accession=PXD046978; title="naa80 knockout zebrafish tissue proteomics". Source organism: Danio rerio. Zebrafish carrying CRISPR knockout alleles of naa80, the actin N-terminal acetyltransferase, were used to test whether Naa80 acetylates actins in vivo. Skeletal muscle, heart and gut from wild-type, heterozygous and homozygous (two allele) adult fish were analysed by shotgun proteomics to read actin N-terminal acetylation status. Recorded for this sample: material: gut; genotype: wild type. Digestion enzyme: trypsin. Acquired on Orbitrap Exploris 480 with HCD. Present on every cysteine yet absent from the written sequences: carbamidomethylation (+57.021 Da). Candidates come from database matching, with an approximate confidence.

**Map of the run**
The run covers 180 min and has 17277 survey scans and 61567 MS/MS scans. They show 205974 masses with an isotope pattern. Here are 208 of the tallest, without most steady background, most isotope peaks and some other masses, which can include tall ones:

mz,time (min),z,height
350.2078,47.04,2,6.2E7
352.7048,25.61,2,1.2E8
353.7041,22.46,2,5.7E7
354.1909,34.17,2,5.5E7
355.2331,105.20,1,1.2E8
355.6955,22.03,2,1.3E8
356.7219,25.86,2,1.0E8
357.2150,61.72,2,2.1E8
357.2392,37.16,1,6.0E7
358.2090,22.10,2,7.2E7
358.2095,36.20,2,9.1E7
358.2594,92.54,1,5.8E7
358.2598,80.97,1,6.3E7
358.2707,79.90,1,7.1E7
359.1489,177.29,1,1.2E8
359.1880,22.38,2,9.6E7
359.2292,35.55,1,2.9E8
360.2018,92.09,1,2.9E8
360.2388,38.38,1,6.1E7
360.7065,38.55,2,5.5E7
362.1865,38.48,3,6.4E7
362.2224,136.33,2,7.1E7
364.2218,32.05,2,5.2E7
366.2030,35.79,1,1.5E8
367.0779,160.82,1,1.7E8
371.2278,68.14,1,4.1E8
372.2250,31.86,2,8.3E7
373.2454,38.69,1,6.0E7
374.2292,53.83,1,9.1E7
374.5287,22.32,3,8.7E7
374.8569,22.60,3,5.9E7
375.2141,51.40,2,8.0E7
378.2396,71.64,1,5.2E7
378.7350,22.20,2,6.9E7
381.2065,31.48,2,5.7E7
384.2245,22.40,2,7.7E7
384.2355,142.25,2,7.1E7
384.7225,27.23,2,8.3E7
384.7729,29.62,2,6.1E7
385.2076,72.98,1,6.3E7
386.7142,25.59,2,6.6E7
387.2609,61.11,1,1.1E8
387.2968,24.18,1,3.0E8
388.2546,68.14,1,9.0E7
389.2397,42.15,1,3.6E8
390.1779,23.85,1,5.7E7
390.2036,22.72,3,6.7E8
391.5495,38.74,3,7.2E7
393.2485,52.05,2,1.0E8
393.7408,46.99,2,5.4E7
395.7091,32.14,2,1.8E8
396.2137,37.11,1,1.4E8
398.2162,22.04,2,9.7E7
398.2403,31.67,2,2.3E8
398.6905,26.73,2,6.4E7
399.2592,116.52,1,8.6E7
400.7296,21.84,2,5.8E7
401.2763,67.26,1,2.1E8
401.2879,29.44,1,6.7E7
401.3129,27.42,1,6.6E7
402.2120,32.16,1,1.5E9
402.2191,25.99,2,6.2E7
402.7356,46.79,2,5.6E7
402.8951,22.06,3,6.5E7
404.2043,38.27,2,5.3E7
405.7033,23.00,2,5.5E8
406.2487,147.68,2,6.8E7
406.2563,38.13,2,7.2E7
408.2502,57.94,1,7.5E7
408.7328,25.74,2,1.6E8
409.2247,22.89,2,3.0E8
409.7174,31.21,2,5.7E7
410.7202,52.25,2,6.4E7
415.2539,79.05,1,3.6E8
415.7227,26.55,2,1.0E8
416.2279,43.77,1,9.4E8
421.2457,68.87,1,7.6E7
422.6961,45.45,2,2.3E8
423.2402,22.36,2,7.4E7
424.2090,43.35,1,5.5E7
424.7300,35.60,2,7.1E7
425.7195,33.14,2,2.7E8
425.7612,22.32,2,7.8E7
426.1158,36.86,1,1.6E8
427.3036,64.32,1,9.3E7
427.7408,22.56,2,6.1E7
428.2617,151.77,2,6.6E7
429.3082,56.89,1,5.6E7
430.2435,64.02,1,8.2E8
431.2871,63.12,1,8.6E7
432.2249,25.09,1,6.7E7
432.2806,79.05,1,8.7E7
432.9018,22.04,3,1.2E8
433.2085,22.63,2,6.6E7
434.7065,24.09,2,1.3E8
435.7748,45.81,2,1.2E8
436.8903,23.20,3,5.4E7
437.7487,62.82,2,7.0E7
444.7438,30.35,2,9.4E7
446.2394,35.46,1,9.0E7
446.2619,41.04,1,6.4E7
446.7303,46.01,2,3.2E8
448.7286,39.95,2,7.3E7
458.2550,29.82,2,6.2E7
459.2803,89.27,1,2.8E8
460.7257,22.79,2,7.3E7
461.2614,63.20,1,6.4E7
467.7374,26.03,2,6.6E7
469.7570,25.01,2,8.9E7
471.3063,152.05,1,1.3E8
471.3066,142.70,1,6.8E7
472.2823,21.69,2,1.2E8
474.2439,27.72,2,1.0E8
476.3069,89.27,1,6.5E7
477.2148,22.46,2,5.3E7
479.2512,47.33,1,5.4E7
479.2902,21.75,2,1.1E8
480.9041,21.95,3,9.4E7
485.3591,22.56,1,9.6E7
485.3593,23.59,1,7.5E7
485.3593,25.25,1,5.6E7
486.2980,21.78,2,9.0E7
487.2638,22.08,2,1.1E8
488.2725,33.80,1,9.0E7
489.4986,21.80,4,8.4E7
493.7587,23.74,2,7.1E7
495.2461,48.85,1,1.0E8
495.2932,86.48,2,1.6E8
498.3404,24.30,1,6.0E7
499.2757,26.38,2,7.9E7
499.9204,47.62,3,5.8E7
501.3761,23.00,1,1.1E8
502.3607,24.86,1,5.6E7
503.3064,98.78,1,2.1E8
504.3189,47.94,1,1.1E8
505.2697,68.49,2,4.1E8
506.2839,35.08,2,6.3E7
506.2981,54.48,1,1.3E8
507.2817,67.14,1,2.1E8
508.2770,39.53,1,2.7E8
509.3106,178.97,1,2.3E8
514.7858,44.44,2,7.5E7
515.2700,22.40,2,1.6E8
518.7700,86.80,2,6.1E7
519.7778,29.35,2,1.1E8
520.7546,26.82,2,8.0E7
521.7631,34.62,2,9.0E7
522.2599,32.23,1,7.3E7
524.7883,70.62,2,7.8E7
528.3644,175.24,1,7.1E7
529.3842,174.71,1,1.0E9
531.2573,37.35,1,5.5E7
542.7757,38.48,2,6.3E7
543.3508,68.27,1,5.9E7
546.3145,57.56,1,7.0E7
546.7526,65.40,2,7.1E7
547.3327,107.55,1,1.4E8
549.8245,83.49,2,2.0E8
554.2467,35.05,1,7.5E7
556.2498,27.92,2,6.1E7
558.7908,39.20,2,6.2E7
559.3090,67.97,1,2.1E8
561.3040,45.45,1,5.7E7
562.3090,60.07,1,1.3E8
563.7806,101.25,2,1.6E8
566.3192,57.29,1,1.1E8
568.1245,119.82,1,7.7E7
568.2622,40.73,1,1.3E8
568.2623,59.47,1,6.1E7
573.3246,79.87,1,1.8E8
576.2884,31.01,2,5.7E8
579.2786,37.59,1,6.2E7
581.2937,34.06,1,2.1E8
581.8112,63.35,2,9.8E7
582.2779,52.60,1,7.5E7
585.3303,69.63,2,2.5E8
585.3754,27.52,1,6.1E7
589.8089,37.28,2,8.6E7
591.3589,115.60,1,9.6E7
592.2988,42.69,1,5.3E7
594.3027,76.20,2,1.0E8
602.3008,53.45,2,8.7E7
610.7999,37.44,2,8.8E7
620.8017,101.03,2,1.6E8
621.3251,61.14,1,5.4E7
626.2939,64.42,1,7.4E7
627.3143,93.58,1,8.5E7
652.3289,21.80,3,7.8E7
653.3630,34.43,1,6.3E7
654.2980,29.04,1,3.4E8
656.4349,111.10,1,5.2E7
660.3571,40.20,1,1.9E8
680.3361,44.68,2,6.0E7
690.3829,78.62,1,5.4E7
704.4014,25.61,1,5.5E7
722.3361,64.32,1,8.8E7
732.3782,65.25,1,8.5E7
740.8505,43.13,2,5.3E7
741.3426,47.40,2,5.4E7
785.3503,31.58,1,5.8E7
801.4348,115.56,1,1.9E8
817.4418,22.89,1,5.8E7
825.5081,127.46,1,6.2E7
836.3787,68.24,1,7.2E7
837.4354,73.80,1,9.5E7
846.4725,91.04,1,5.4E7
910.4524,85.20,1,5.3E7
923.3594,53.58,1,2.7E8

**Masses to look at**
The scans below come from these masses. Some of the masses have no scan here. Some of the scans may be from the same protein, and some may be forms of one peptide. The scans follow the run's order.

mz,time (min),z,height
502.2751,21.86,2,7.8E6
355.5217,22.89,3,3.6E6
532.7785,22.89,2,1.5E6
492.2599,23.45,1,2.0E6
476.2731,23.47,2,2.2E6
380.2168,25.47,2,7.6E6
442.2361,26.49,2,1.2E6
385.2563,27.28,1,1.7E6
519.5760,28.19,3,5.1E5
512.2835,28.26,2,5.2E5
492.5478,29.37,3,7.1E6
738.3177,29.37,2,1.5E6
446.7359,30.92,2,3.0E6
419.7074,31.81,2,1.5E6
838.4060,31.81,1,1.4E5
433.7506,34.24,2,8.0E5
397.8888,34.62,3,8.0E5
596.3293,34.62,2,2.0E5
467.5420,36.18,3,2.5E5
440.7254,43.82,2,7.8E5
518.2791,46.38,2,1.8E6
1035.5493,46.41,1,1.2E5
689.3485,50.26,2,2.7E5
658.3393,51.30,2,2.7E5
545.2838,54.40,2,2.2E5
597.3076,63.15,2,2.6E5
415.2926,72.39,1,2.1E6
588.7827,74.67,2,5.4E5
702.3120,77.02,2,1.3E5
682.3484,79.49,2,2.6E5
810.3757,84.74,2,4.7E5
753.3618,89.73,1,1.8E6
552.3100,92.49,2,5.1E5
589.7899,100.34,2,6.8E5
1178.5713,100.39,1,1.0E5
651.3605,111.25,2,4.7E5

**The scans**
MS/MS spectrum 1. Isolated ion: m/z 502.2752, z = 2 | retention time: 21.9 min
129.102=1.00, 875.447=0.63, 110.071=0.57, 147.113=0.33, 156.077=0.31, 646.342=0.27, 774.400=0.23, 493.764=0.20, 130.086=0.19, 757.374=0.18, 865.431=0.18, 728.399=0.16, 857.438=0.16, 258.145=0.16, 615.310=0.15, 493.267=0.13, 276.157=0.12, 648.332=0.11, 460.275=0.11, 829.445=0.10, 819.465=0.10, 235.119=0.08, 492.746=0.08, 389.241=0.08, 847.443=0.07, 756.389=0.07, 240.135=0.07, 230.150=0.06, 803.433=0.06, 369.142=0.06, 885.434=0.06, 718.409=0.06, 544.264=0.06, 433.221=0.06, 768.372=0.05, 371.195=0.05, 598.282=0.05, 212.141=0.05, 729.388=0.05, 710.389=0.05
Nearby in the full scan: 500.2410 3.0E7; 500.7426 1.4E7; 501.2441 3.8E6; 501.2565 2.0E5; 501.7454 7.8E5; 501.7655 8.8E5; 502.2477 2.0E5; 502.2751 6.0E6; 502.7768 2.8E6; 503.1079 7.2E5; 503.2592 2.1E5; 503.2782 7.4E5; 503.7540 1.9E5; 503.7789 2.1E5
Peak labels:
m/z 147.113: y1
m/z 276.157: y2
m/z 389.241: y3
m/z 460.275: y4
m/z 646.342: y6
m/z 774.400: y7
m/z 875.447: y8
m/z 230.150: b2
m/z 615.310: b6
m/z 728.399: b7
m/z 857.438: b8
m/z 129.102: y1-H2O
m/z 130.086: y1-NH3
m/z 258.145: y2-H2O
m/z 756.389: y7-H2O
m/z 757.374: y7-NH3
m/z 212.141: b2-H2O
m/z 598.282: b6-NH3
m/z 710.389: b7-H2O
m/z 829.445: a8
m/z 493.267: precursor-H2O^2
m/z 493.764: precursor-NH3^2
m/z 371.195: int(GEAL)
What it could be:
1) KTQGEALEK 0.99
From: Malate dehydrogenase (mdh1aa, A0A8M1P861)

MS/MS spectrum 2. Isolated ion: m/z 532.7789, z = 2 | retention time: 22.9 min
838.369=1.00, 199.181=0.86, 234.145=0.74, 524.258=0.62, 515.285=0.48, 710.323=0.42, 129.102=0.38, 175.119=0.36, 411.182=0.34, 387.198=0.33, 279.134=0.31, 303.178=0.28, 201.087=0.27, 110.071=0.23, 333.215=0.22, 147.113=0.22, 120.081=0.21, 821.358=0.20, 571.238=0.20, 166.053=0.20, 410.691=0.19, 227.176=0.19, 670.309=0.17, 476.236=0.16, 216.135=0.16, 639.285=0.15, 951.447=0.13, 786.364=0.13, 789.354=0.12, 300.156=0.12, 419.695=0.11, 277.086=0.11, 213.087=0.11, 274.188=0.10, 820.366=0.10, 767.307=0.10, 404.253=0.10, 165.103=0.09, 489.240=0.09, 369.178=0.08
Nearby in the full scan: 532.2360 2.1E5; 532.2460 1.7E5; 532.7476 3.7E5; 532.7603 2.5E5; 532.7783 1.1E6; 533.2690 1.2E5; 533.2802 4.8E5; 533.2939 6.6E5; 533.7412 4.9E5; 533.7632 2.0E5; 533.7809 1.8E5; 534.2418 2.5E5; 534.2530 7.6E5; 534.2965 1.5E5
Peak labels:
m/z 175.119: y1
m/z 387.198: y3
m/z 524.258: y4
m/z 639.285: y5
m/z 710.323: y6
m/z 419.695: y7^2
m/z 476.236: y8^2
m/z 227.176: b2
m/z 820.366: y7-H2O
m/z 821.358: y7-NH3
m/z 410.691: y7-H2O^2
m/z 411.182: y7-NH3^2
m/z 199.181: a2
m/z 213.087: int(PD)
m/z 110.071: imm(H)
What it could be:
1) LIQADHPDR 0.99
From: Aromatic-L-amino-acid decarboxylase (ddc, Q7SZR0)

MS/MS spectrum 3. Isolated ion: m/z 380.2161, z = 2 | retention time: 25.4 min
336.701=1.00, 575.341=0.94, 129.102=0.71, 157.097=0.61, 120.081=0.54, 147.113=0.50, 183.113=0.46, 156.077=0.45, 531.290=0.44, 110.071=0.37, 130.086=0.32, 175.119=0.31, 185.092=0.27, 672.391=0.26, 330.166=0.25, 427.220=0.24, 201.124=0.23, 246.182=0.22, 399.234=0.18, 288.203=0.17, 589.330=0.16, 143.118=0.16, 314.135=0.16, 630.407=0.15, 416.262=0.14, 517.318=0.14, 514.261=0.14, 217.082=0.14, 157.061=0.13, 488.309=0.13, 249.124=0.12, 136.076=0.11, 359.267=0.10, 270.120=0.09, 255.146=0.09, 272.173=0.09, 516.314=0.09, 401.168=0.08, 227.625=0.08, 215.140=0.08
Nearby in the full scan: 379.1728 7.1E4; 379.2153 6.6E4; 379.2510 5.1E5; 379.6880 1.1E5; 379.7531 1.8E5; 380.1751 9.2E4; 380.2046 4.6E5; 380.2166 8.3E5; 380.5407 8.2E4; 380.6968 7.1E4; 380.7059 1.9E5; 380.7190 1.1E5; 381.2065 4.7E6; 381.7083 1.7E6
Peak labels:
m/z 147.113: y1
m/z 246.182: y2
m/z 359.267: y3
m/z 488.309: y4
m/z 575.341: y5
m/z 672.391: y6
m/z 336.701: y6^2
m/z 185.092: b2
m/z 401.168: b4
m/z 129.102: y1-H2O
m/z 130.086: y1-NH3
m/z 157.097: a2
m/z 217.082: int(SE)
m/z 314.135: int(PSE)
m/z 330.166: int(SEI)
m/z 427.220: int(PSEI)
What it could be:
1) SPSEIVK 0.99
From: Small ribosomal subunit protein uS10 (rps20, Q6P6E7)

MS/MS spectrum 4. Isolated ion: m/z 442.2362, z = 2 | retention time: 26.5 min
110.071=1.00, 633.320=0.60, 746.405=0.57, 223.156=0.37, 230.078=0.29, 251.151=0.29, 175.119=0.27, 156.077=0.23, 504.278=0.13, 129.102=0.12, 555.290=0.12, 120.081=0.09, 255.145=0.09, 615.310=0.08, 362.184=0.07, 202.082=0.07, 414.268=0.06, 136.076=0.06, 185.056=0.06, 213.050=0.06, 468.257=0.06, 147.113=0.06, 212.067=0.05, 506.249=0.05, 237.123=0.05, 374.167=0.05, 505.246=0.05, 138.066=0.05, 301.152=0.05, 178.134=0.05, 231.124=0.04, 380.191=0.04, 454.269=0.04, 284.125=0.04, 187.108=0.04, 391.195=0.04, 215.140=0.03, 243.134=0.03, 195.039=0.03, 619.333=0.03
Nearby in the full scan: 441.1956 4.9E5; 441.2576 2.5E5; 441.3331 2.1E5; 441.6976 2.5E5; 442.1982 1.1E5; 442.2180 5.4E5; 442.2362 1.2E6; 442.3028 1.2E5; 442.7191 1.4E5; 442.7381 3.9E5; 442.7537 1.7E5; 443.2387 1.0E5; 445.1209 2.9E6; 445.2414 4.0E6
Peak labels:
m/z 175.119: y1
m/z 391.195: y3
m/z 504.278: y4
m/z 633.320: y5
m/z 746.405: y6
m/z 251.151: b2
m/z 380.191: b3
m/z 374.167: y3-NH3
m/z 615.310: y5-H2O
m/z 362.184: b3-H2O
m/z 223.156: a2
m/z 215.140: int(IT)
m/z 243.134: int(LE)
m/z 110.071: imm(H)
What it could be:
1) HLEITDR 0.99
From: Serine/threonine-protein phosphatase 2A 55 kDa regulatory subunit B delta isoform (ppp2r2d, Q6NY64)

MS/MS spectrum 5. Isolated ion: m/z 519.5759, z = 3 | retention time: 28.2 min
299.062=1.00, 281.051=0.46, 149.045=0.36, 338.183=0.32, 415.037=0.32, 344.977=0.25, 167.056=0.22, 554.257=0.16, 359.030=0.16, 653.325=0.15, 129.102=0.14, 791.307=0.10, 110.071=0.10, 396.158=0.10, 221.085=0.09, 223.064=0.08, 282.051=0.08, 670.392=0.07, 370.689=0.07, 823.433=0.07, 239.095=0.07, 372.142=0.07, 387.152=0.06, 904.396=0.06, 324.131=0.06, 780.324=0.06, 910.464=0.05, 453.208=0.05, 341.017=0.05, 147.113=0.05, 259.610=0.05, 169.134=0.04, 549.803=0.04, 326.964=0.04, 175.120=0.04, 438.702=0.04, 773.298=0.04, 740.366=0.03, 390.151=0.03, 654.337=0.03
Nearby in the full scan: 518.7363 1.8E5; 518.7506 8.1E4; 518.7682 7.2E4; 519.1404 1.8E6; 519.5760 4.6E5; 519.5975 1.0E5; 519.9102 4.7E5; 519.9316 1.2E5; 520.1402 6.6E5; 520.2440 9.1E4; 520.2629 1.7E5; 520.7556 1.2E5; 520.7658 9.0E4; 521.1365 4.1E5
Peak labels:
m/z 175.120: y1
m/z 338.183: y2
m/z 453.208: y3
m/z 554.257: y4
m/z 653.325: y5
m/z 823.433: y7
m/z 910.464: y8
m/z 390.151: b3
m/z 259.610: b4^2
m/z 324.131: b5^2
m/z 791.307: b7
m/z 396.158: b7^2
m/z 904.396: b8
m/z 372.142: b3-H2O
m/z 773.298: b7-H2O
m/z 387.152: b7-H2O^2
m/z 110.071: imm(H)
What it could be:
1) HDHQESGLVTDYR 0.99
From: Aromatic-L-amino-acid decarboxylase (ddc, Q7SZR0)

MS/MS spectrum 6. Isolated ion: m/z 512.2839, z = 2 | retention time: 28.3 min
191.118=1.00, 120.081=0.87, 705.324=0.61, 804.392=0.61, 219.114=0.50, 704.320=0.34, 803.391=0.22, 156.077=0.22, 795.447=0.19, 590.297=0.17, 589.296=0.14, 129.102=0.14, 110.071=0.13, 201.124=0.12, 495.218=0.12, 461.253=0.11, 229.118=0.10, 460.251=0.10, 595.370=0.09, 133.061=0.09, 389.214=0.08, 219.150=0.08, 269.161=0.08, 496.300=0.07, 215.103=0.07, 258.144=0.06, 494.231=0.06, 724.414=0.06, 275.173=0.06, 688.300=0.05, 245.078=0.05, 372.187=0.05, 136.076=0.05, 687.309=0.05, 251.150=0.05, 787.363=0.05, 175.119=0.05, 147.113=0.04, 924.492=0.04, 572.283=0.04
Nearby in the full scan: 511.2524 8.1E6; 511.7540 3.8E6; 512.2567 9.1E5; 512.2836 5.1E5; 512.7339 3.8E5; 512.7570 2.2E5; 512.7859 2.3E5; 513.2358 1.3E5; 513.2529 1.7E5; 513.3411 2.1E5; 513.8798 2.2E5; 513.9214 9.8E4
Peak labels:
m/z 175.119: y1
m/z 496.300: y4
m/z 595.370: y5
m/z 724.414: y6
m/z 795.447: y7
m/z 924.492: y8
m/z 229.118: b2
m/z 201.124: a2
m/z 110.071: imm(H)
What it could be:
1) VEAEVAIHR 0.90
From: Small ribosomal subunit protein uS10 (rps20, Q6P6E7)

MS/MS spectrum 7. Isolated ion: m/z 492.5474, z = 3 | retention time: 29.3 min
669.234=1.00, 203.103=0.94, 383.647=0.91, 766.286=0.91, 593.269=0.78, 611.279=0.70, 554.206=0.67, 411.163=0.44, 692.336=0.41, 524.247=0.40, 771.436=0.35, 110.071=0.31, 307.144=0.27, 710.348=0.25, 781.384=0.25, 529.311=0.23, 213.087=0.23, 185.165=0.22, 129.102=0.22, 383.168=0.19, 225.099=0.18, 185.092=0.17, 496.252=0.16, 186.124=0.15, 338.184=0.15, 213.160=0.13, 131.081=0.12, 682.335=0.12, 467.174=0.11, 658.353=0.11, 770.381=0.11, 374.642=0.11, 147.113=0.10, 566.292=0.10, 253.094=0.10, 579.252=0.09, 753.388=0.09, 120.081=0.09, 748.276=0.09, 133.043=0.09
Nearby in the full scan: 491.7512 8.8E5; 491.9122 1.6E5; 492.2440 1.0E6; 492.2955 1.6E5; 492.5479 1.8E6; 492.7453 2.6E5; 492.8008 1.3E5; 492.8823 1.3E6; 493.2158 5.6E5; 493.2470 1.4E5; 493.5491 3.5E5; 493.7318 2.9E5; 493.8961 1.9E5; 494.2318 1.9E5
Peak labels:
m/z 147.113: y1
m/z 307.144: y2
m/z 467.174: y3
m/z 554.206: y4
m/z 669.234: y5
m/z 766.286: y6
m/z 383.647: y6^2
m/z 411.163: b4
m/z 524.247: b5
m/z 611.279: b6
m/z 710.348: b7
m/z 129.102: y1-H2O
m/z 748.276: y6-H2O
m/z 374.642: y6-H2O^2
m/z 593.269: b6-H2O
m/z 692.336: b7-H2O
m/z 131.081: a2
m/z 383.168: a4
m/z 496.252: a5
m/z 185.092: int(PD-CO)
m/z 213.087: int(PD)
m/z 225.099: int(DH-CO)
m/z 253.094: int(DH)
m/z 338.184: int(HIS)
m/z 110.071: imm(H)
m/z 133.043: imm(C(cam))
What it could be:
1) SADHISVPDSCCK 0.99
From: Tetraspanin (cd63, Q6P2T9)

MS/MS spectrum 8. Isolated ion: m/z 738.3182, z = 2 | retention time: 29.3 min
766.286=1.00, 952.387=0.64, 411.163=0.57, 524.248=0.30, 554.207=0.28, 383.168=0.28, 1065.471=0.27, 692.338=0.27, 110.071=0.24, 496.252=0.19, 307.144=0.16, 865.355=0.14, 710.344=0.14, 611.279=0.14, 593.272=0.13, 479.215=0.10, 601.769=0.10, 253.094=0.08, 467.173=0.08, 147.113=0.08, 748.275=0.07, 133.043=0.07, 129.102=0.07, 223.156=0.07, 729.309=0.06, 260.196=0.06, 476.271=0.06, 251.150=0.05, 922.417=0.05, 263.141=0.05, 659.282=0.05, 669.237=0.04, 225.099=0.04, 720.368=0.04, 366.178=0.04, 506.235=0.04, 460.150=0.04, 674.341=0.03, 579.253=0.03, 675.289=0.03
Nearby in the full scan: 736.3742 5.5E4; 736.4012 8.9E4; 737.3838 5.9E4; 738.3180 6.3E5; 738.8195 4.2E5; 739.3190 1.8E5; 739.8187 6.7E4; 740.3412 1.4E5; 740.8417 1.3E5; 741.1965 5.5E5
Same neutral mass as scan 7, in a different charge state and at about the same time. The peaks in common include scan 7's b6, b7, y1, y2, y3, y4, y5 and y6.
Peak labels:
m/z 147.113: y1
m/z 307.144: y2
m/z 467.173: y3
m/z 554.207: y4
m/z 669.237: y5
m/z 766.286: y6
m/z 865.355: y7
m/z 952.387: y8
m/z 1065.471: y9
m/z 601.769: y10^2
m/z 659.282: y11^2
m/z 411.163: b4
m/z 524.248: b5
m/z 611.279: b6
m/z 710.344: b7
m/z 129.102: y1-H2O
m/z 748.275: y6-H2O
m/z 506.235: b5-H2O
m/z 593.272: b6-H2O
m/z 692.338: b7-H2O
m/z 383.168: a4
m/z 496.252: a5
m/z 729.309: precursor-H2O^2
m/z 223.156: int(HI-CO)
m/z 225.099: int(DH-CO)
m/z 251.150: int(HI)
m/z 253.094: int(DH)
m/z 366.178: int(DHI)
m/z 460.150: int(PDSC)
m/z 110.071: imm(H)
m/z 133.043: imm(C(cam))
What it could be:
1) SADHISVPDSCCK 0.99
From: Tetraspanin (cd63, Q6P2T9)

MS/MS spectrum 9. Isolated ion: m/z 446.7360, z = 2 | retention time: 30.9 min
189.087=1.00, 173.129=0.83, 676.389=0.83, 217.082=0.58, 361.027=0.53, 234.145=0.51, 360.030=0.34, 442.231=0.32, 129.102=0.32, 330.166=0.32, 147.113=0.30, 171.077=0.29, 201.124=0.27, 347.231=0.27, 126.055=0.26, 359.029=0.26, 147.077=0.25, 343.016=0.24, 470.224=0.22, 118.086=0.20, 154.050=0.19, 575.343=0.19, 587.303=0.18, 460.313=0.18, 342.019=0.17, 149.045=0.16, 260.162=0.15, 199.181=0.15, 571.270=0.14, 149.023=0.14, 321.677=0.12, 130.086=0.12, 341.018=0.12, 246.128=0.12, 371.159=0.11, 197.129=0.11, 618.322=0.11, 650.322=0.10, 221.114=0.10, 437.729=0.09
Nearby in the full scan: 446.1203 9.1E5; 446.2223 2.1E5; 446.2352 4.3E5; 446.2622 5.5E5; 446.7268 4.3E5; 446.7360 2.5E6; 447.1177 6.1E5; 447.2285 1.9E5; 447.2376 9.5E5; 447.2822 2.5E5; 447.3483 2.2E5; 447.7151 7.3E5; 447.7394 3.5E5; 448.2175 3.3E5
Peak labels:
m/z 147.113: y1
m/z 234.145: y2
m/z 347.231: y3
m/z 460.313: y4
m/z 575.343: y5
m/z 676.389: y6
m/z 217.082: b2
m/z 129.102: y1-H2O
m/z 130.086: y1-NH3
m/z 189.087: a2
m/z 437.729: precursor-H2O^2
m/z 330.166: int(TDI)
What it could be:
1) SETDIISK 0.99
From: Aromatic-L-amino-acid decarboxylase (ddc, Q7SZR0)

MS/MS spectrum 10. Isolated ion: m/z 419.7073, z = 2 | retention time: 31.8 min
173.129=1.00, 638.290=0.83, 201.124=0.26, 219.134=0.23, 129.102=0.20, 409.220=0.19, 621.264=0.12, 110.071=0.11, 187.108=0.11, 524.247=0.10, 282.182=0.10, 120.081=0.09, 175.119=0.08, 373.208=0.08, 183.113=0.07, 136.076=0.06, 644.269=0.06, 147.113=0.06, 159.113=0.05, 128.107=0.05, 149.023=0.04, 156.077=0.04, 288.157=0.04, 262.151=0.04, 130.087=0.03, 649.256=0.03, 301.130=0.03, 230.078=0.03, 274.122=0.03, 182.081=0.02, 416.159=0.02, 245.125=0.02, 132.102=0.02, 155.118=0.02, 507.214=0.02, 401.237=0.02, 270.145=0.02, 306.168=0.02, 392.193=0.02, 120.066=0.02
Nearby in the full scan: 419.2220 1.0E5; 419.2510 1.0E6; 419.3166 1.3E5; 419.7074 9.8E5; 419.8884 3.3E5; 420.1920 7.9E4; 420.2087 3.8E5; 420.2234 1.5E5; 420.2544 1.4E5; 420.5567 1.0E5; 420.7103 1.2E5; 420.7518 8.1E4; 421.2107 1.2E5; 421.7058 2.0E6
Peak labels:
m/z 175.119: y1
m/z 262.151: y2
m/z 409.220: y3
m/z 524.247: y4
m/z 638.290: y5
m/z 201.124: b2
m/z 245.125: y2-NH3
m/z 392.193: y3-NH3
m/z 621.264: y5-NH3
m/z 183.113: b2-H2O
m/z 173.129: a2
m/z 230.078: int(ND)
m/z 120.081: imm(F)
What it could be:
1) SINDFSR 0.99
From: Malate dehydrogenase (mdh1aa, A0A8M1P861)

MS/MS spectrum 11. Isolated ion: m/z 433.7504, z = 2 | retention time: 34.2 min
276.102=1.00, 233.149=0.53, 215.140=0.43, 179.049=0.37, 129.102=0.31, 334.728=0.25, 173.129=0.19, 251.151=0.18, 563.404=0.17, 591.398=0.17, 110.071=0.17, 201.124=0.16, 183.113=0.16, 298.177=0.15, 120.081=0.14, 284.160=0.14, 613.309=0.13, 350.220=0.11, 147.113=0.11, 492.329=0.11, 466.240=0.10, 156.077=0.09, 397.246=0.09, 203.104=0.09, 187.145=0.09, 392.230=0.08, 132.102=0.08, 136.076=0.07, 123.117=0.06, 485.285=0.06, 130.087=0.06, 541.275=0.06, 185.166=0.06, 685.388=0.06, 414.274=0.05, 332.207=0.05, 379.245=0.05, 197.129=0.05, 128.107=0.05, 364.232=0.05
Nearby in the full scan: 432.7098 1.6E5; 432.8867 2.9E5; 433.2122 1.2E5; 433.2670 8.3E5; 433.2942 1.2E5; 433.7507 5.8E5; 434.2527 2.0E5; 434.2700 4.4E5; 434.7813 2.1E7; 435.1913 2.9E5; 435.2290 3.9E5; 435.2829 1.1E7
Peak labels:
m/z 179.049: y1
m/z 276.102: y2
m/z 379.245: b3
m/z 492.329: b4
m/z 591.398: b5
m/z 563.404: a5
m/z 350.220: int(HLV)
m/z 364.232: int(IHL)
m/z 110.071: imm(H)
What it could be:
1) KIHLVPC 0.95
From: Aromatic-L-amino-acid decarboxylase (ddc, Q7SZR0)

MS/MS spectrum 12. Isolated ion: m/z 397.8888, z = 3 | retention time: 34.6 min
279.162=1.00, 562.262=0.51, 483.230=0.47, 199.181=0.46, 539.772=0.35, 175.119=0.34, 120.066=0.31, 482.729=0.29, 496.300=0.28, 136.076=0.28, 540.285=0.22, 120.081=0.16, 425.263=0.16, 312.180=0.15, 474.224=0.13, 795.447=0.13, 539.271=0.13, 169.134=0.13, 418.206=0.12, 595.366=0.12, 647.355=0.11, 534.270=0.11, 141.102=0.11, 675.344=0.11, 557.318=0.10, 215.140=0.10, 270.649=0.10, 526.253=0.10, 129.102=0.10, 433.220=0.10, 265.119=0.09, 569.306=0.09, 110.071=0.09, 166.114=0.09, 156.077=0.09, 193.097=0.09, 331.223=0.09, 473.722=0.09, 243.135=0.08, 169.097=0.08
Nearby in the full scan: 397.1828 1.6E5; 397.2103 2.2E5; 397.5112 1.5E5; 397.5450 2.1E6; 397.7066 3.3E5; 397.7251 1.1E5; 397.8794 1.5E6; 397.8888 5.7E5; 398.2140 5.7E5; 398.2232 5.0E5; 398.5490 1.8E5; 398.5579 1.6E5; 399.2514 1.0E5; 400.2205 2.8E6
Against scan 6, the neutral mass is about 168.09 Da heavier. Recurring here: scan 6's y1, y4, y5 and y7.
Peak labels:
m/z 175.119: y1
m/z 312.180: y2
m/z 425.263: y3
m/z 496.300: y4
m/z 595.366: y5
m/z 795.447: y7
m/z 169.097: b2
m/z 141.102: a2
m/z 110.071: imm(H)
What it could be:
1) APVEAEVAIHR 0.99
From: Small ribosomal subunit protein uS10 (rps20, Q6P6E7)

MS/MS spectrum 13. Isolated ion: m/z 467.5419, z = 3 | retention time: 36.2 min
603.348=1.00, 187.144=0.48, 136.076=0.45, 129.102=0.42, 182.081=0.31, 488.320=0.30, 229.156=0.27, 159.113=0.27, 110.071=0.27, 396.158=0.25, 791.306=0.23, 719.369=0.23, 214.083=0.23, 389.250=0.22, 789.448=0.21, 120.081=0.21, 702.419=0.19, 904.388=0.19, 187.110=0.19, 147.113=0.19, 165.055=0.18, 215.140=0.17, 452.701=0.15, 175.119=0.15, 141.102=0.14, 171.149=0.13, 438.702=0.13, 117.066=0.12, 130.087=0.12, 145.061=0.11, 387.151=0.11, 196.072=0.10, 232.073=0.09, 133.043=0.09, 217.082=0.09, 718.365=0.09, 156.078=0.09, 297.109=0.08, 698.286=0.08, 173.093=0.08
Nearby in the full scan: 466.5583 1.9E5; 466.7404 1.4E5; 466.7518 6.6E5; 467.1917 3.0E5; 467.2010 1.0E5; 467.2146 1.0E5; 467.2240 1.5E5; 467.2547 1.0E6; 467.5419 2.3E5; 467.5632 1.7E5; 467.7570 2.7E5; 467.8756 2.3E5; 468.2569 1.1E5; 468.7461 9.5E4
Compared with scan 5, this peptide measures about 156.10 Da lighter. Shared peaks include that scan's b7, b7^2 and b8. Shifted by that mass: that scan's y2 to 182.081 (y1 here), y3 to 297.109 (y2 here).
Peak labels:
m/z 182.081: y1
m/z 297.109: y2
m/z 791.306: b7
m/z 396.158: b7^2
m/z 904.388: b8
m/z 452.701: b8^2
m/z 387.151: b7-H2O^2
m/z 110.071: imm(H)
m/z 136.076: imm(Y)
What it could be:
1) HDHQESGLVTDY 0.75
2) something unlisted 0.25
From: Aromatic-L-amino-acid decarboxylase (ddc, Q7SZR0), if the peptide is right

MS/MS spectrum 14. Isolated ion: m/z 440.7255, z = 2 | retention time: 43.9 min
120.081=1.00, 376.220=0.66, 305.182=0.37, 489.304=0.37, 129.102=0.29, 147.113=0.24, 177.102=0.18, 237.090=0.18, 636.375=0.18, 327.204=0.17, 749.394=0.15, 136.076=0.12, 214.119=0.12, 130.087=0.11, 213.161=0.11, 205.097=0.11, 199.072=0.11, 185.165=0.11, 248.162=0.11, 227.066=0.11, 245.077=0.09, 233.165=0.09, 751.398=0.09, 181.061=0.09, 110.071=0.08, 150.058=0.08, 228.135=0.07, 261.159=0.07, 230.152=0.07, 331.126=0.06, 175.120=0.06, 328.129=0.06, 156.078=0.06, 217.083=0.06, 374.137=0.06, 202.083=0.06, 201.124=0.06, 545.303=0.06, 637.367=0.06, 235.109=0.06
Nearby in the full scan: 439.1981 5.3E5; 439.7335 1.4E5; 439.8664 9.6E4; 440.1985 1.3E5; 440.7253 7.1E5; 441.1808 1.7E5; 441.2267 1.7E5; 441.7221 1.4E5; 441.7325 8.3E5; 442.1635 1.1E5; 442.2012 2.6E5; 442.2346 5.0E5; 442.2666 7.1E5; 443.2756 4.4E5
Peak labels:
m/z 147.113: y1
m/z 248.162: y2
m/z 305.182: y3
m/z 376.220: y4
m/z 489.304: y5
m/z 636.375: y6
m/z 751.398: y7
m/z 245.077: b2
m/z 129.102: y1-H2O
m/z 130.087: y1-NH3
m/z 230.152: y2-H2O
m/z 227.066: b2-H2O
m/z 374.137: b3-H2O
m/z 217.083: a2
m/z 233.165: int(FL-CO)
m/z 261.159: int(FL)
m/z 120.081: imm(F)
What it could be:
1) EDFLAGTK 0.99
From: Aromatic-L-amino-acid decarboxylase (ddc, Q7SZR0)

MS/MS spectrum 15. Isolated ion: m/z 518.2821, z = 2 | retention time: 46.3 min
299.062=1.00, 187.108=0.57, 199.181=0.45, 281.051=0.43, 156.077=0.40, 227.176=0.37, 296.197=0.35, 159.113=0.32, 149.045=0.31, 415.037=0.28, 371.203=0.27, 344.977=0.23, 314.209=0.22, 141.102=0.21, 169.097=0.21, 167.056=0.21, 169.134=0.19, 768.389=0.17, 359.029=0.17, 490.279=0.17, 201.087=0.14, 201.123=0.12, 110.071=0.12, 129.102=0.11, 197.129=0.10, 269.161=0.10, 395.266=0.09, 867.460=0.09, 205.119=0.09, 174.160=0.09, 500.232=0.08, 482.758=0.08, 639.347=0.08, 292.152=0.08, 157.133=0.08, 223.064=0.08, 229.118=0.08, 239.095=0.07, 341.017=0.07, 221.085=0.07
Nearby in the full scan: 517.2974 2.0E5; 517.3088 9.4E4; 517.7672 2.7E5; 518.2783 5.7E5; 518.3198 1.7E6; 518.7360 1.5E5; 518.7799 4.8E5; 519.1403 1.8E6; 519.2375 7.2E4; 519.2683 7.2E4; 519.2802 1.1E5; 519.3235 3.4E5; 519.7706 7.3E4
Against scan 12, this peptide measures about 156.09 Da lighter. The peaks in common include that scan's b2. Shifted by that mass: scan 12's y3 to 269.161 (y2 here), y7 to 639.347 (y6 here).
Peak labels:
m/z 156.077: y1
m/z 269.161: y2
m/z 639.347: y6
m/z 768.389: y7
m/z 867.460: y8
m/z 482.758: y9^2
m/z 169.097: b2
m/z 141.102: a2
m/z 110.071: imm(H)
What it could be:
1) APVEAEVAIH 0.90
From: Small ribosomal subunit protein uS10 (rps20, Q6P6E7)

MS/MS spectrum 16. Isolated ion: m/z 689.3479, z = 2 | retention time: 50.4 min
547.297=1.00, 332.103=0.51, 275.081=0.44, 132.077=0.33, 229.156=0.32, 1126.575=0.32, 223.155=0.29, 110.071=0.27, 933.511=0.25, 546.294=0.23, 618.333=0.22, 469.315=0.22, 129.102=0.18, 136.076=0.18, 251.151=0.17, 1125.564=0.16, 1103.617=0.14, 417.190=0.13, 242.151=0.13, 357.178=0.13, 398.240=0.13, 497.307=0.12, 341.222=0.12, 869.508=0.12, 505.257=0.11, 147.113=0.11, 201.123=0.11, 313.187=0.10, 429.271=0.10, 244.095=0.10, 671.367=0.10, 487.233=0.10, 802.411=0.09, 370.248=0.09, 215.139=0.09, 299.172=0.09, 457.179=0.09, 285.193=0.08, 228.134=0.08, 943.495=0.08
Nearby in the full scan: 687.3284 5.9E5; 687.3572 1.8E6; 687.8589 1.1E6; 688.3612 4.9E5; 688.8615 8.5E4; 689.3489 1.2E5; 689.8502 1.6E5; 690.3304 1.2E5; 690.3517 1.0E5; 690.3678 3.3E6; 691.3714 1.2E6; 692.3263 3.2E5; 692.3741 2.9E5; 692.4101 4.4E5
Peak labels:
m/z 429.271: y4
m/z 933.511: y9
m/z 1103.617: y11
m/z 275.081: b2
m/z 332.103: b3
m/z 869.508: y9-CH4SO
What it could be:
1) NCGIGAM[Oxidation]TKPTVI 0.70
2) something unlisted 0.30
From: Tetraspanin (cd63, Q6P2T9), if the peptide is right

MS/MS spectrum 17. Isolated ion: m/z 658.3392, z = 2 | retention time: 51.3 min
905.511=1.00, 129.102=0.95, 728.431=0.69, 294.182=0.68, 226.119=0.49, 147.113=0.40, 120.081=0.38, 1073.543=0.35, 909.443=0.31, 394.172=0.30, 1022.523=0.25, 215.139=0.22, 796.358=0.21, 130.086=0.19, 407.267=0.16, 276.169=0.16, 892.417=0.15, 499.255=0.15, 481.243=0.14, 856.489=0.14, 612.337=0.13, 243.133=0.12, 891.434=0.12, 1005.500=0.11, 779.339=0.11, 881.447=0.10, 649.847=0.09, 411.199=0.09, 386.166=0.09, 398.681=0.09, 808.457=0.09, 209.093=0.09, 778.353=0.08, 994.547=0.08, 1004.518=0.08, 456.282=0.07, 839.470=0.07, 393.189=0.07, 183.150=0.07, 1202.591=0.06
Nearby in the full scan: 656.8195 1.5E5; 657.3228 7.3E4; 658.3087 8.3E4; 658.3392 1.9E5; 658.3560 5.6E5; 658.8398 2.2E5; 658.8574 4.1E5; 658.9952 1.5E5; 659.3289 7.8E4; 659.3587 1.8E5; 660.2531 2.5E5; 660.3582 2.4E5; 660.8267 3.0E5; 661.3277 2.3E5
Peak labels:
m/z 276.169: y2
m/z 728.431: y6
m/z 856.489: y7
m/z 1073.543: y9
m/z 1202.591: y10
m/z 243.133: b2
m/z 839.470: y7-NH3
m/z 215.139: a2
What it could be:
1) LEGCQPILETR 0.99
From: Tetraspanin (cd63, Q6P2T9)

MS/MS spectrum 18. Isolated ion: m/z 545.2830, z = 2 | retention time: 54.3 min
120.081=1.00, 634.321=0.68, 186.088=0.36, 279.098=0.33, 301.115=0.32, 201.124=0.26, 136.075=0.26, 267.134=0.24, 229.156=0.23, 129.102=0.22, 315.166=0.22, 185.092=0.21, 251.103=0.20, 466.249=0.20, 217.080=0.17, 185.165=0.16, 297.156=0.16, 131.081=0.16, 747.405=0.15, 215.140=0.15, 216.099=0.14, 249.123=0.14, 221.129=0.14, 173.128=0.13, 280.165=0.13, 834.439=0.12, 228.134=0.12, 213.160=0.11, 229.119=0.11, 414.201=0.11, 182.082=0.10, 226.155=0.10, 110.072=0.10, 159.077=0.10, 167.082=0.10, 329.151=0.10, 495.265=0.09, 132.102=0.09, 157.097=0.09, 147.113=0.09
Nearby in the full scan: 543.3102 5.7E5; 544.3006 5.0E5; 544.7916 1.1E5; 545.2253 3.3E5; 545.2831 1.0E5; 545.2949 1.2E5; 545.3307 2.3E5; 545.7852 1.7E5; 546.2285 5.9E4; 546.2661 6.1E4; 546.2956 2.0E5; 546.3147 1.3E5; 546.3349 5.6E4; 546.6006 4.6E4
Peak labels:
m/z 634.321: y5
m/z 747.405: y6
m/z 834.439: y7
m/z 466.249: y8^2
m/z 159.077: b2
m/z 131.081: a2
m/z 228.134: a3
m/z 120.081: imm(F)
What it could be:
1) SAPSIPKENF 0.80
2) something unlisted 0.20
From: Malate dehydrogenase (mdh1aa, A0A8M1P861), if the peptide is right

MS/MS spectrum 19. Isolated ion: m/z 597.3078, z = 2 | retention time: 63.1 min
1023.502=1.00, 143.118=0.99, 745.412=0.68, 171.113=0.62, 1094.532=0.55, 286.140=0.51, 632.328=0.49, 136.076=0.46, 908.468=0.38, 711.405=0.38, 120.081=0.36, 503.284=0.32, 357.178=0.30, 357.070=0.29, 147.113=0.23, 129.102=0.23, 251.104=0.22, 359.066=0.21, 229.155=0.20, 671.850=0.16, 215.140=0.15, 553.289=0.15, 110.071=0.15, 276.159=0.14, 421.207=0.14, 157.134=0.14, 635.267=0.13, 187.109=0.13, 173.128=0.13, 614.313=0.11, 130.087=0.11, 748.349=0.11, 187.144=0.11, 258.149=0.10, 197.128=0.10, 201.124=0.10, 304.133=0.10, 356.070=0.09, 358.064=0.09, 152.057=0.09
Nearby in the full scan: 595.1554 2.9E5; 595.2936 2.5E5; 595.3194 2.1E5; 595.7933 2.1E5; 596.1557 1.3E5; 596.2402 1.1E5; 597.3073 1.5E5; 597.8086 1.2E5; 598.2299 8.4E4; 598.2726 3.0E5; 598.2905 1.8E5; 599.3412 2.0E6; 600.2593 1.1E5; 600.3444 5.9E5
Peak labels:
m/z 147.113: y1
m/z 276.159: y2
m/z 503.284: y4
m/z 632.328: y5
m/z 745.412: y6
m/z 908.468: y7
m/z 1023.502: y8
m/z 1094.532: y9
m/z 171.113: b2
m/z 286.140: b3
m/z 129.102: y1-H2O
m/z 130.087: y1-NH3
m/z 614.313: y5-H2O
m/z 143.118: a2
m/z 258.149: a3
m/z 357.178: int(IEN)
m/z 136.076: imm(Y)
What it could be:
1) VADYIENIEK 0.99
From: Aromatic-L-amino-acid decarboxylase (ddc, Q7SZR0)

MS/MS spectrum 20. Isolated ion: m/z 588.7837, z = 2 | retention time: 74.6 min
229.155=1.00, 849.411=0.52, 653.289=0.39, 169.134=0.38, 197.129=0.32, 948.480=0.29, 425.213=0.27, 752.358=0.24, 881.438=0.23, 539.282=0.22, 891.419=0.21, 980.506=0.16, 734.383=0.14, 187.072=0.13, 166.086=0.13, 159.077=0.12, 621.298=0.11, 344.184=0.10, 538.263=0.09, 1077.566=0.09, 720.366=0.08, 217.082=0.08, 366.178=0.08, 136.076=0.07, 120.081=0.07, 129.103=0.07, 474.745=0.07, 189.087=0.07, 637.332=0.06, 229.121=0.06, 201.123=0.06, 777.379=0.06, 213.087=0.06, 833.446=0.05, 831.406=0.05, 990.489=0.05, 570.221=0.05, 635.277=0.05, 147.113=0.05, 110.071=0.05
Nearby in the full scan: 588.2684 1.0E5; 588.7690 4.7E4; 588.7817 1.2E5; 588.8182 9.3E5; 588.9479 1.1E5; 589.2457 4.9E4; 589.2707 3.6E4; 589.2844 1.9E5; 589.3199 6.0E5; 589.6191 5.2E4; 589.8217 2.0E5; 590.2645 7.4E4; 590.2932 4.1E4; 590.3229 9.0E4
Peak labels:
m/z 147.113: y1
m/z 777.379: y6
m/z 891.419: y7
m/z 990.489: y8
m/z 187.072: b2
m/z 129.103: y1-H2O
m/z 159.077: a2
What it could be:
1) DAVNDESWLK 0.75
2) something unlisted 0.25
From: Malate dehydrogenase (mdh1aa, A0A8M1P861), if the peptide is right

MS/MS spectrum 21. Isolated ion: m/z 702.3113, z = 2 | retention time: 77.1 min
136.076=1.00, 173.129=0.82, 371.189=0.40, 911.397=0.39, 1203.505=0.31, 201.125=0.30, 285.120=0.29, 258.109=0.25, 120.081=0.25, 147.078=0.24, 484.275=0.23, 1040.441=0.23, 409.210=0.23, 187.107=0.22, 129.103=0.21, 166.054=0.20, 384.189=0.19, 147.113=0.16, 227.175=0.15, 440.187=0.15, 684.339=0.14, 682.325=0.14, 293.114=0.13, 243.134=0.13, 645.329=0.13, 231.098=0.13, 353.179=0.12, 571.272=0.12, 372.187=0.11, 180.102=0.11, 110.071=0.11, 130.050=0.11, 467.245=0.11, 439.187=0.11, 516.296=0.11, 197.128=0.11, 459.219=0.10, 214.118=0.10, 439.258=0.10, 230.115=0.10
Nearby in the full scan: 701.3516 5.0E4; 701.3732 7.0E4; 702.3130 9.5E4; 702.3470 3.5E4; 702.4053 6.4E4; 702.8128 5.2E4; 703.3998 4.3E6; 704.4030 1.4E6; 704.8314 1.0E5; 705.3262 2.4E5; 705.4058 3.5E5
Peak labels:
m/z 147.113: y1
m/z 409.210: y3
m/z 682.325: y5
m/z 911.397: y7
m/z 1040.441: y8
m/z 1203.505: y9
m/z 201.125: b2
m/z 129.103: y1-H2O
m/z 173.129: a2
m/z 293.114: int(YE)
m/z 120.081: imm(F)
m/z 136.076: imm(Y)
What it could be:
1) SLYENDCIFDK 0.99
From: Serine/threonine-protein phosphatase 2A 55 kDa regulatory subunit B delta isoform (ppp2r2d, Q6NY64)

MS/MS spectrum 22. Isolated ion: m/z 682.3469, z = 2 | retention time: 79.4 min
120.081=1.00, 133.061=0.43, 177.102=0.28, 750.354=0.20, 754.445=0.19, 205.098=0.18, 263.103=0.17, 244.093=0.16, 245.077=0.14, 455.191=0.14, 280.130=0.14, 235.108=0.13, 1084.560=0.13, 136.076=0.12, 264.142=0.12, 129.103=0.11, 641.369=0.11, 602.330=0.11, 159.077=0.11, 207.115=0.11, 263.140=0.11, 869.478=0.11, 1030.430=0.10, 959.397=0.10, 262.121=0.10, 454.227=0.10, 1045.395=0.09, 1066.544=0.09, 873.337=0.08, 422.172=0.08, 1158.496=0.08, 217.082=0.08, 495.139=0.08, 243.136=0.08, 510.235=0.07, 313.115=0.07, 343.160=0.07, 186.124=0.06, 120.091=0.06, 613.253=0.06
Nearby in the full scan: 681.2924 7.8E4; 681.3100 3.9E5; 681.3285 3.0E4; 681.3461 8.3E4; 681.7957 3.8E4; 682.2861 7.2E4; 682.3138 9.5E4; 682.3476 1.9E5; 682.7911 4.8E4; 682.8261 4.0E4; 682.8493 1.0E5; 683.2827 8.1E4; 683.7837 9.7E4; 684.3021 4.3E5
Peak labels:
m/z 133.061: y1
m/z 280.130: y2
m/z 186.124: b2
m/z 641.369: b6
m/z 754.445: b7
m/z 869.478: b8
m/z 1084.560: b10
m/z 262.121: y2-H2O
m/z 263.103: y2-NH3
m/z 1066.544: b10-H2O
m/z 207.115: int(SF-CO)
m/z 235.108: int(SF)
m/z 243.136: int(EL)
m/z 244.093: int(NE)
m/z 343.160: int(VNE)
m/z 120.081: imm(F)
What it could be:
1) GKVNELLDQSFN 0.99
From: Tetraspanin (cd63, Q6P2T9)

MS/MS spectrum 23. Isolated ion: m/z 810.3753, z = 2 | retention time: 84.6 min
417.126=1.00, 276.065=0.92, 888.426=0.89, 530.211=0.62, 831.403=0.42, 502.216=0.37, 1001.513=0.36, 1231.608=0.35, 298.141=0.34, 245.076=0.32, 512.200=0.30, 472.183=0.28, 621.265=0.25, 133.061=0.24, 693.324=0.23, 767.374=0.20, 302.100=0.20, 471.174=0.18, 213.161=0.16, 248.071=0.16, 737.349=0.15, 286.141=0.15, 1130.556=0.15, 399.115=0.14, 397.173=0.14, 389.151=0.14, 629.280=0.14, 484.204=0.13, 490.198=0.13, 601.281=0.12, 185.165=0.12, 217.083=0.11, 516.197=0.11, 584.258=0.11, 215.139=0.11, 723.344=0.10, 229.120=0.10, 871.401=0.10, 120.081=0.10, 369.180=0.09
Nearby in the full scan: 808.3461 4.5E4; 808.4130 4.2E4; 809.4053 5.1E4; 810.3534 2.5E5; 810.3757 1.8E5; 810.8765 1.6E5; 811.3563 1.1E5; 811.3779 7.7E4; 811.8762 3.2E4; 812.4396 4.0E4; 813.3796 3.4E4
Peak labels:
m/z 621.265: y5
m/z 831.403: y7
m/z 888.426: y8
m/z 1001.513: y9
m/z 1130.556: y10
m/z 1231.608: y11
m/z 276.065: b2
m/z 389.151: b3
m/z 490.198: b4
m/z 871.401: y8-NH3
m/z 472.183: b4-H2O
m/z 248.071: a2
m/z 215.139: int(IT)
What it could be:
1) DCITELGPICNAEK 0.99
From: Aromatic-L-amino-acid decarboxylase (ddc, Q7SZR0)

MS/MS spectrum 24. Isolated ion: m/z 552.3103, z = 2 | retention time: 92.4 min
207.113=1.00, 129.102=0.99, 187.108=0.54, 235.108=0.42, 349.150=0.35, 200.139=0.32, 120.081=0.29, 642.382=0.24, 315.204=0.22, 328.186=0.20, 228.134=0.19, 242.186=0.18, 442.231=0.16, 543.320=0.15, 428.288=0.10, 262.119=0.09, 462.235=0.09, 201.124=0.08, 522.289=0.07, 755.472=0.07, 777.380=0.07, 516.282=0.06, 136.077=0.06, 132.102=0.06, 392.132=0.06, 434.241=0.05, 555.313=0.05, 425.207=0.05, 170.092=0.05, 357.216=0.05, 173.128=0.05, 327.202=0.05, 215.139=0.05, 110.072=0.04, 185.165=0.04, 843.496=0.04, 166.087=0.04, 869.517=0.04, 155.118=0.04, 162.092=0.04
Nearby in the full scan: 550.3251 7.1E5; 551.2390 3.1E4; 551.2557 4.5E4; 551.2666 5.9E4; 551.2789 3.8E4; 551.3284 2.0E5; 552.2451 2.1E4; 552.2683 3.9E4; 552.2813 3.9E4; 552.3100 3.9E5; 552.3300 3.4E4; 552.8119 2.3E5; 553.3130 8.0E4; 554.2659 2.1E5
Peak labels:
m/z 187.108: y2
m/z 315.204: y3
m/z 428.288: y4
m/z 543.320: y5
m/z 642.382: y6
m/z 755.472: y7
m/z 869.517: y8
m/z 235.108: b2
m/z 349.150: b3
m/z 462.235: b4
m/z 207.113: a2
m/z 434.241: a4
m/z 200.139: int(NI-CO)
m/z 228.134: int(NI)
m/z 242.186: int(IK)
m/z 262.119: int(FN)
m/z 327.202: int(NIV)
m/z 328.186: int(IVD)
m/z 357.216: int(DIK)
m/z 442.231: int(NIVD)
m/z 120.081: imm(F)
What it could be:
1) SFNIVDIKPA 0.99
From: Serine/threonine-protein phosphatase 2A 55 kDa regulatory subunit B delta isoform (ppp2r2d, Q6NY64)

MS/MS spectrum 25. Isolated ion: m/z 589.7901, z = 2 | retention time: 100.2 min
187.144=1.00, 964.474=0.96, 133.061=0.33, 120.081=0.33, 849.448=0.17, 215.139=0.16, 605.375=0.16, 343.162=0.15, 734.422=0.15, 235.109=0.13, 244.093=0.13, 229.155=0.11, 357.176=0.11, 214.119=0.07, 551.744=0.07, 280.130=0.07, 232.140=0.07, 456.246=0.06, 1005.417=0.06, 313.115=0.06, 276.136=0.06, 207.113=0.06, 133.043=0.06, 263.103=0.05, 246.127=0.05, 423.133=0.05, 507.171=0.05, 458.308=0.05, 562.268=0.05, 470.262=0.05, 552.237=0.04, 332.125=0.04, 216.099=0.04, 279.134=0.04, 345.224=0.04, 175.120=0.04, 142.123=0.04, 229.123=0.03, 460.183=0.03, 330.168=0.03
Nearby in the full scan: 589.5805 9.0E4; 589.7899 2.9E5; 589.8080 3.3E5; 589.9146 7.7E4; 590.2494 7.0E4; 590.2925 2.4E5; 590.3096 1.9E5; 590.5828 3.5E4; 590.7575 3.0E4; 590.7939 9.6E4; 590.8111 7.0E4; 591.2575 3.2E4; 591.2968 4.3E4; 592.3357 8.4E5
Against scan 22, the neutral mass is about 185.11 Da lighter. The peaks in common include scan 22's y1 and y2. Shifted by that mass: scan 22's b6 to 456.246 (b4 here).
Peak labels:
m/z 133.061: y1
m/z 280.130: y2
m/z 214.119: b2
m/z 343.162: b3
m/z 456.246: b4
m/z 263.103: y2-NH3
m/z 357.176: int(NEL)
m/z 470.262: int(NELL)
m/z 120.081: imm(F)
What it could be:
1) VNELLDQSFN 0.99
From: Tetraspanin (cd63, Q6P2T9)

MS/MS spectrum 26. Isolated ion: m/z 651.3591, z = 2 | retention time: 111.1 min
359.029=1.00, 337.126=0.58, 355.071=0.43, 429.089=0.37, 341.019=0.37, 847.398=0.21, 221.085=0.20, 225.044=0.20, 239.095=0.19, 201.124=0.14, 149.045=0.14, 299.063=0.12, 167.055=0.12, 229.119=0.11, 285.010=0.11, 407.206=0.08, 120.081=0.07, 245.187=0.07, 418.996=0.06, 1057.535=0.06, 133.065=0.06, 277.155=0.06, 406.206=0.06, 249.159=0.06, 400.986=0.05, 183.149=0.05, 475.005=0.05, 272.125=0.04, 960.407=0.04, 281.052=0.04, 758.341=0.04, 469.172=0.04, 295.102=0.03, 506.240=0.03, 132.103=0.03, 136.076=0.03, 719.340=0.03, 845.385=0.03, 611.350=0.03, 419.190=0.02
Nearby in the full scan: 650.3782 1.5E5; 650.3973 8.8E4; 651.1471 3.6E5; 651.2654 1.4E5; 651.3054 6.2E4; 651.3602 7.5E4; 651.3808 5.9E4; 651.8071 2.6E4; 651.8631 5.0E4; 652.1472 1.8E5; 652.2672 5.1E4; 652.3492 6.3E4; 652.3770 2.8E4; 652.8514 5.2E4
Peak labels:
m/z 132.103: y1
m/z 245.187: y2
m/z 272.125: b3
m/z 419.190: b4
m/z 719.340: b7
m/z 847.398: b8
m/z 1057.535: b10
m/z 120.081: imm(F)
What it could be:
1) GDVFGKDQPIIL 0.80
2) something unlisted 0.20
From: Malate dehydrogenase (mdh1aa, A0A8M1P861), if the peptide is right

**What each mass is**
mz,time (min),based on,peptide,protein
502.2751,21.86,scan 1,KTQGEALEK,mdh1aa
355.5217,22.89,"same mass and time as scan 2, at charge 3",LIQADHPDR,ddc
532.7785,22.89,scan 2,LIQADHPDR,ddc
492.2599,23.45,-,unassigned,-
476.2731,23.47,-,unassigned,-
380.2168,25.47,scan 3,SPSEIVK,rps20
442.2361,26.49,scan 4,HLEITDR,ppp2r2d
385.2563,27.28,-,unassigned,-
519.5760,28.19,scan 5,HDHQESGLVTDYR,ddc
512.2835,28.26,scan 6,VEAEVAIHR,rps20
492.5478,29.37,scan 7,SADHISVPDSCCK,cd63
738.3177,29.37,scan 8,SADHISVPDSCCK,cd63
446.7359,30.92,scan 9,SETDIISK,ddc
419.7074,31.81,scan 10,SINDFSR,mdh1aa
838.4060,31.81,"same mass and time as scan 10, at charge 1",SINDFSR,mdh1aa
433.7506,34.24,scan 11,KIHLVPC,ddc
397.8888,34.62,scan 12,APVEAEVAIHR,rps20
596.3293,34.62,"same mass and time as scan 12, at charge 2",APVEAEVAIHR,rps20
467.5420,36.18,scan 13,HDHQESGLVTDY (uncertain),"ddc, if the peptide is right"
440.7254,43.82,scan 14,EDFLAGTK,ddc
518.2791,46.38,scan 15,APVEAEVAIH,rps20
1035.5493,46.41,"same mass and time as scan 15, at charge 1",APVEAEVAIH,rps20
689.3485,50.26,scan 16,NCGIGAM[Oxidation]TKPTVI (uncertain),"cd63, if the peptide is right"
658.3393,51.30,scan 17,LEGCQPILETR,cd63
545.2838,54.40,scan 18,SAPSIPKENF (uncertain),"mdh1aa, if the peptide is right"
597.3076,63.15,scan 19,VADYIENIEK,ddc
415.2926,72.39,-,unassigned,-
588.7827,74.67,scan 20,DAVNDESWLK (uncertain),"mdh1aa, if the peptide is right"
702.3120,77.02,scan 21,SLYENDCIFDK,ppp2r2d
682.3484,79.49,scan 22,GKVNELLDQSFN,cd63
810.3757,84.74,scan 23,DCITELGPICNAEK,ddc
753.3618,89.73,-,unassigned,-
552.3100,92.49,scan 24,SFNIVDIKPA,ppp2r2d
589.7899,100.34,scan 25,VNELLDQSFN,cd63
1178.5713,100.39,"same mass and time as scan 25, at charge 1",VNELLDQSFN,cd63
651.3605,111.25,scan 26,GDVFGKDQPIIL (uncertain),"mdh1aa, if the peptide is right"

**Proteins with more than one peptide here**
- Scans 1 and 10: 2 peptides of Malate dehydrogenase (mdh1aa, A0A8M1P861). These scans cover residues 110-118 and 304-310 of its 354 residues. Scans 18, 20 and 26 may belong here too.
- Scans 2, 5, 9, 11, 14, 19 and 23: 7 peptides of Aromatic-L-amino-acid decarboxylase (ddc, Q7SZR0). These scans cover residues 17-26, 130-137, 166-182, 252-265, 335-347 and 432-438 of its 480 residues. Scan 13 may belong here too.
- Scans 3, 6, 12 and 15: 4 peptides of Small ribosomal subunit protein uS10 (rps20, Q6P6E7). These scans cover residues 9-19 and 93-99 of its 119 residues.
- Scans 4, 21 and 24: 3 peptides of Serine/threonine-protein phosphatase 2A 55 kDa regulatory subunit B delta isoform (ppp2r2d, Q6NY64). These scans cover residues 204-220 and 335-345 of its 447 residues.
- Scans 7, 8, 17, 22 and 25: 4 peptides of Tetraspanin (cd63, Q6P2T9). These scans cover residues 107-118, 156-168 and 187-197 of its 237 residues. Scan 16 may belong here too.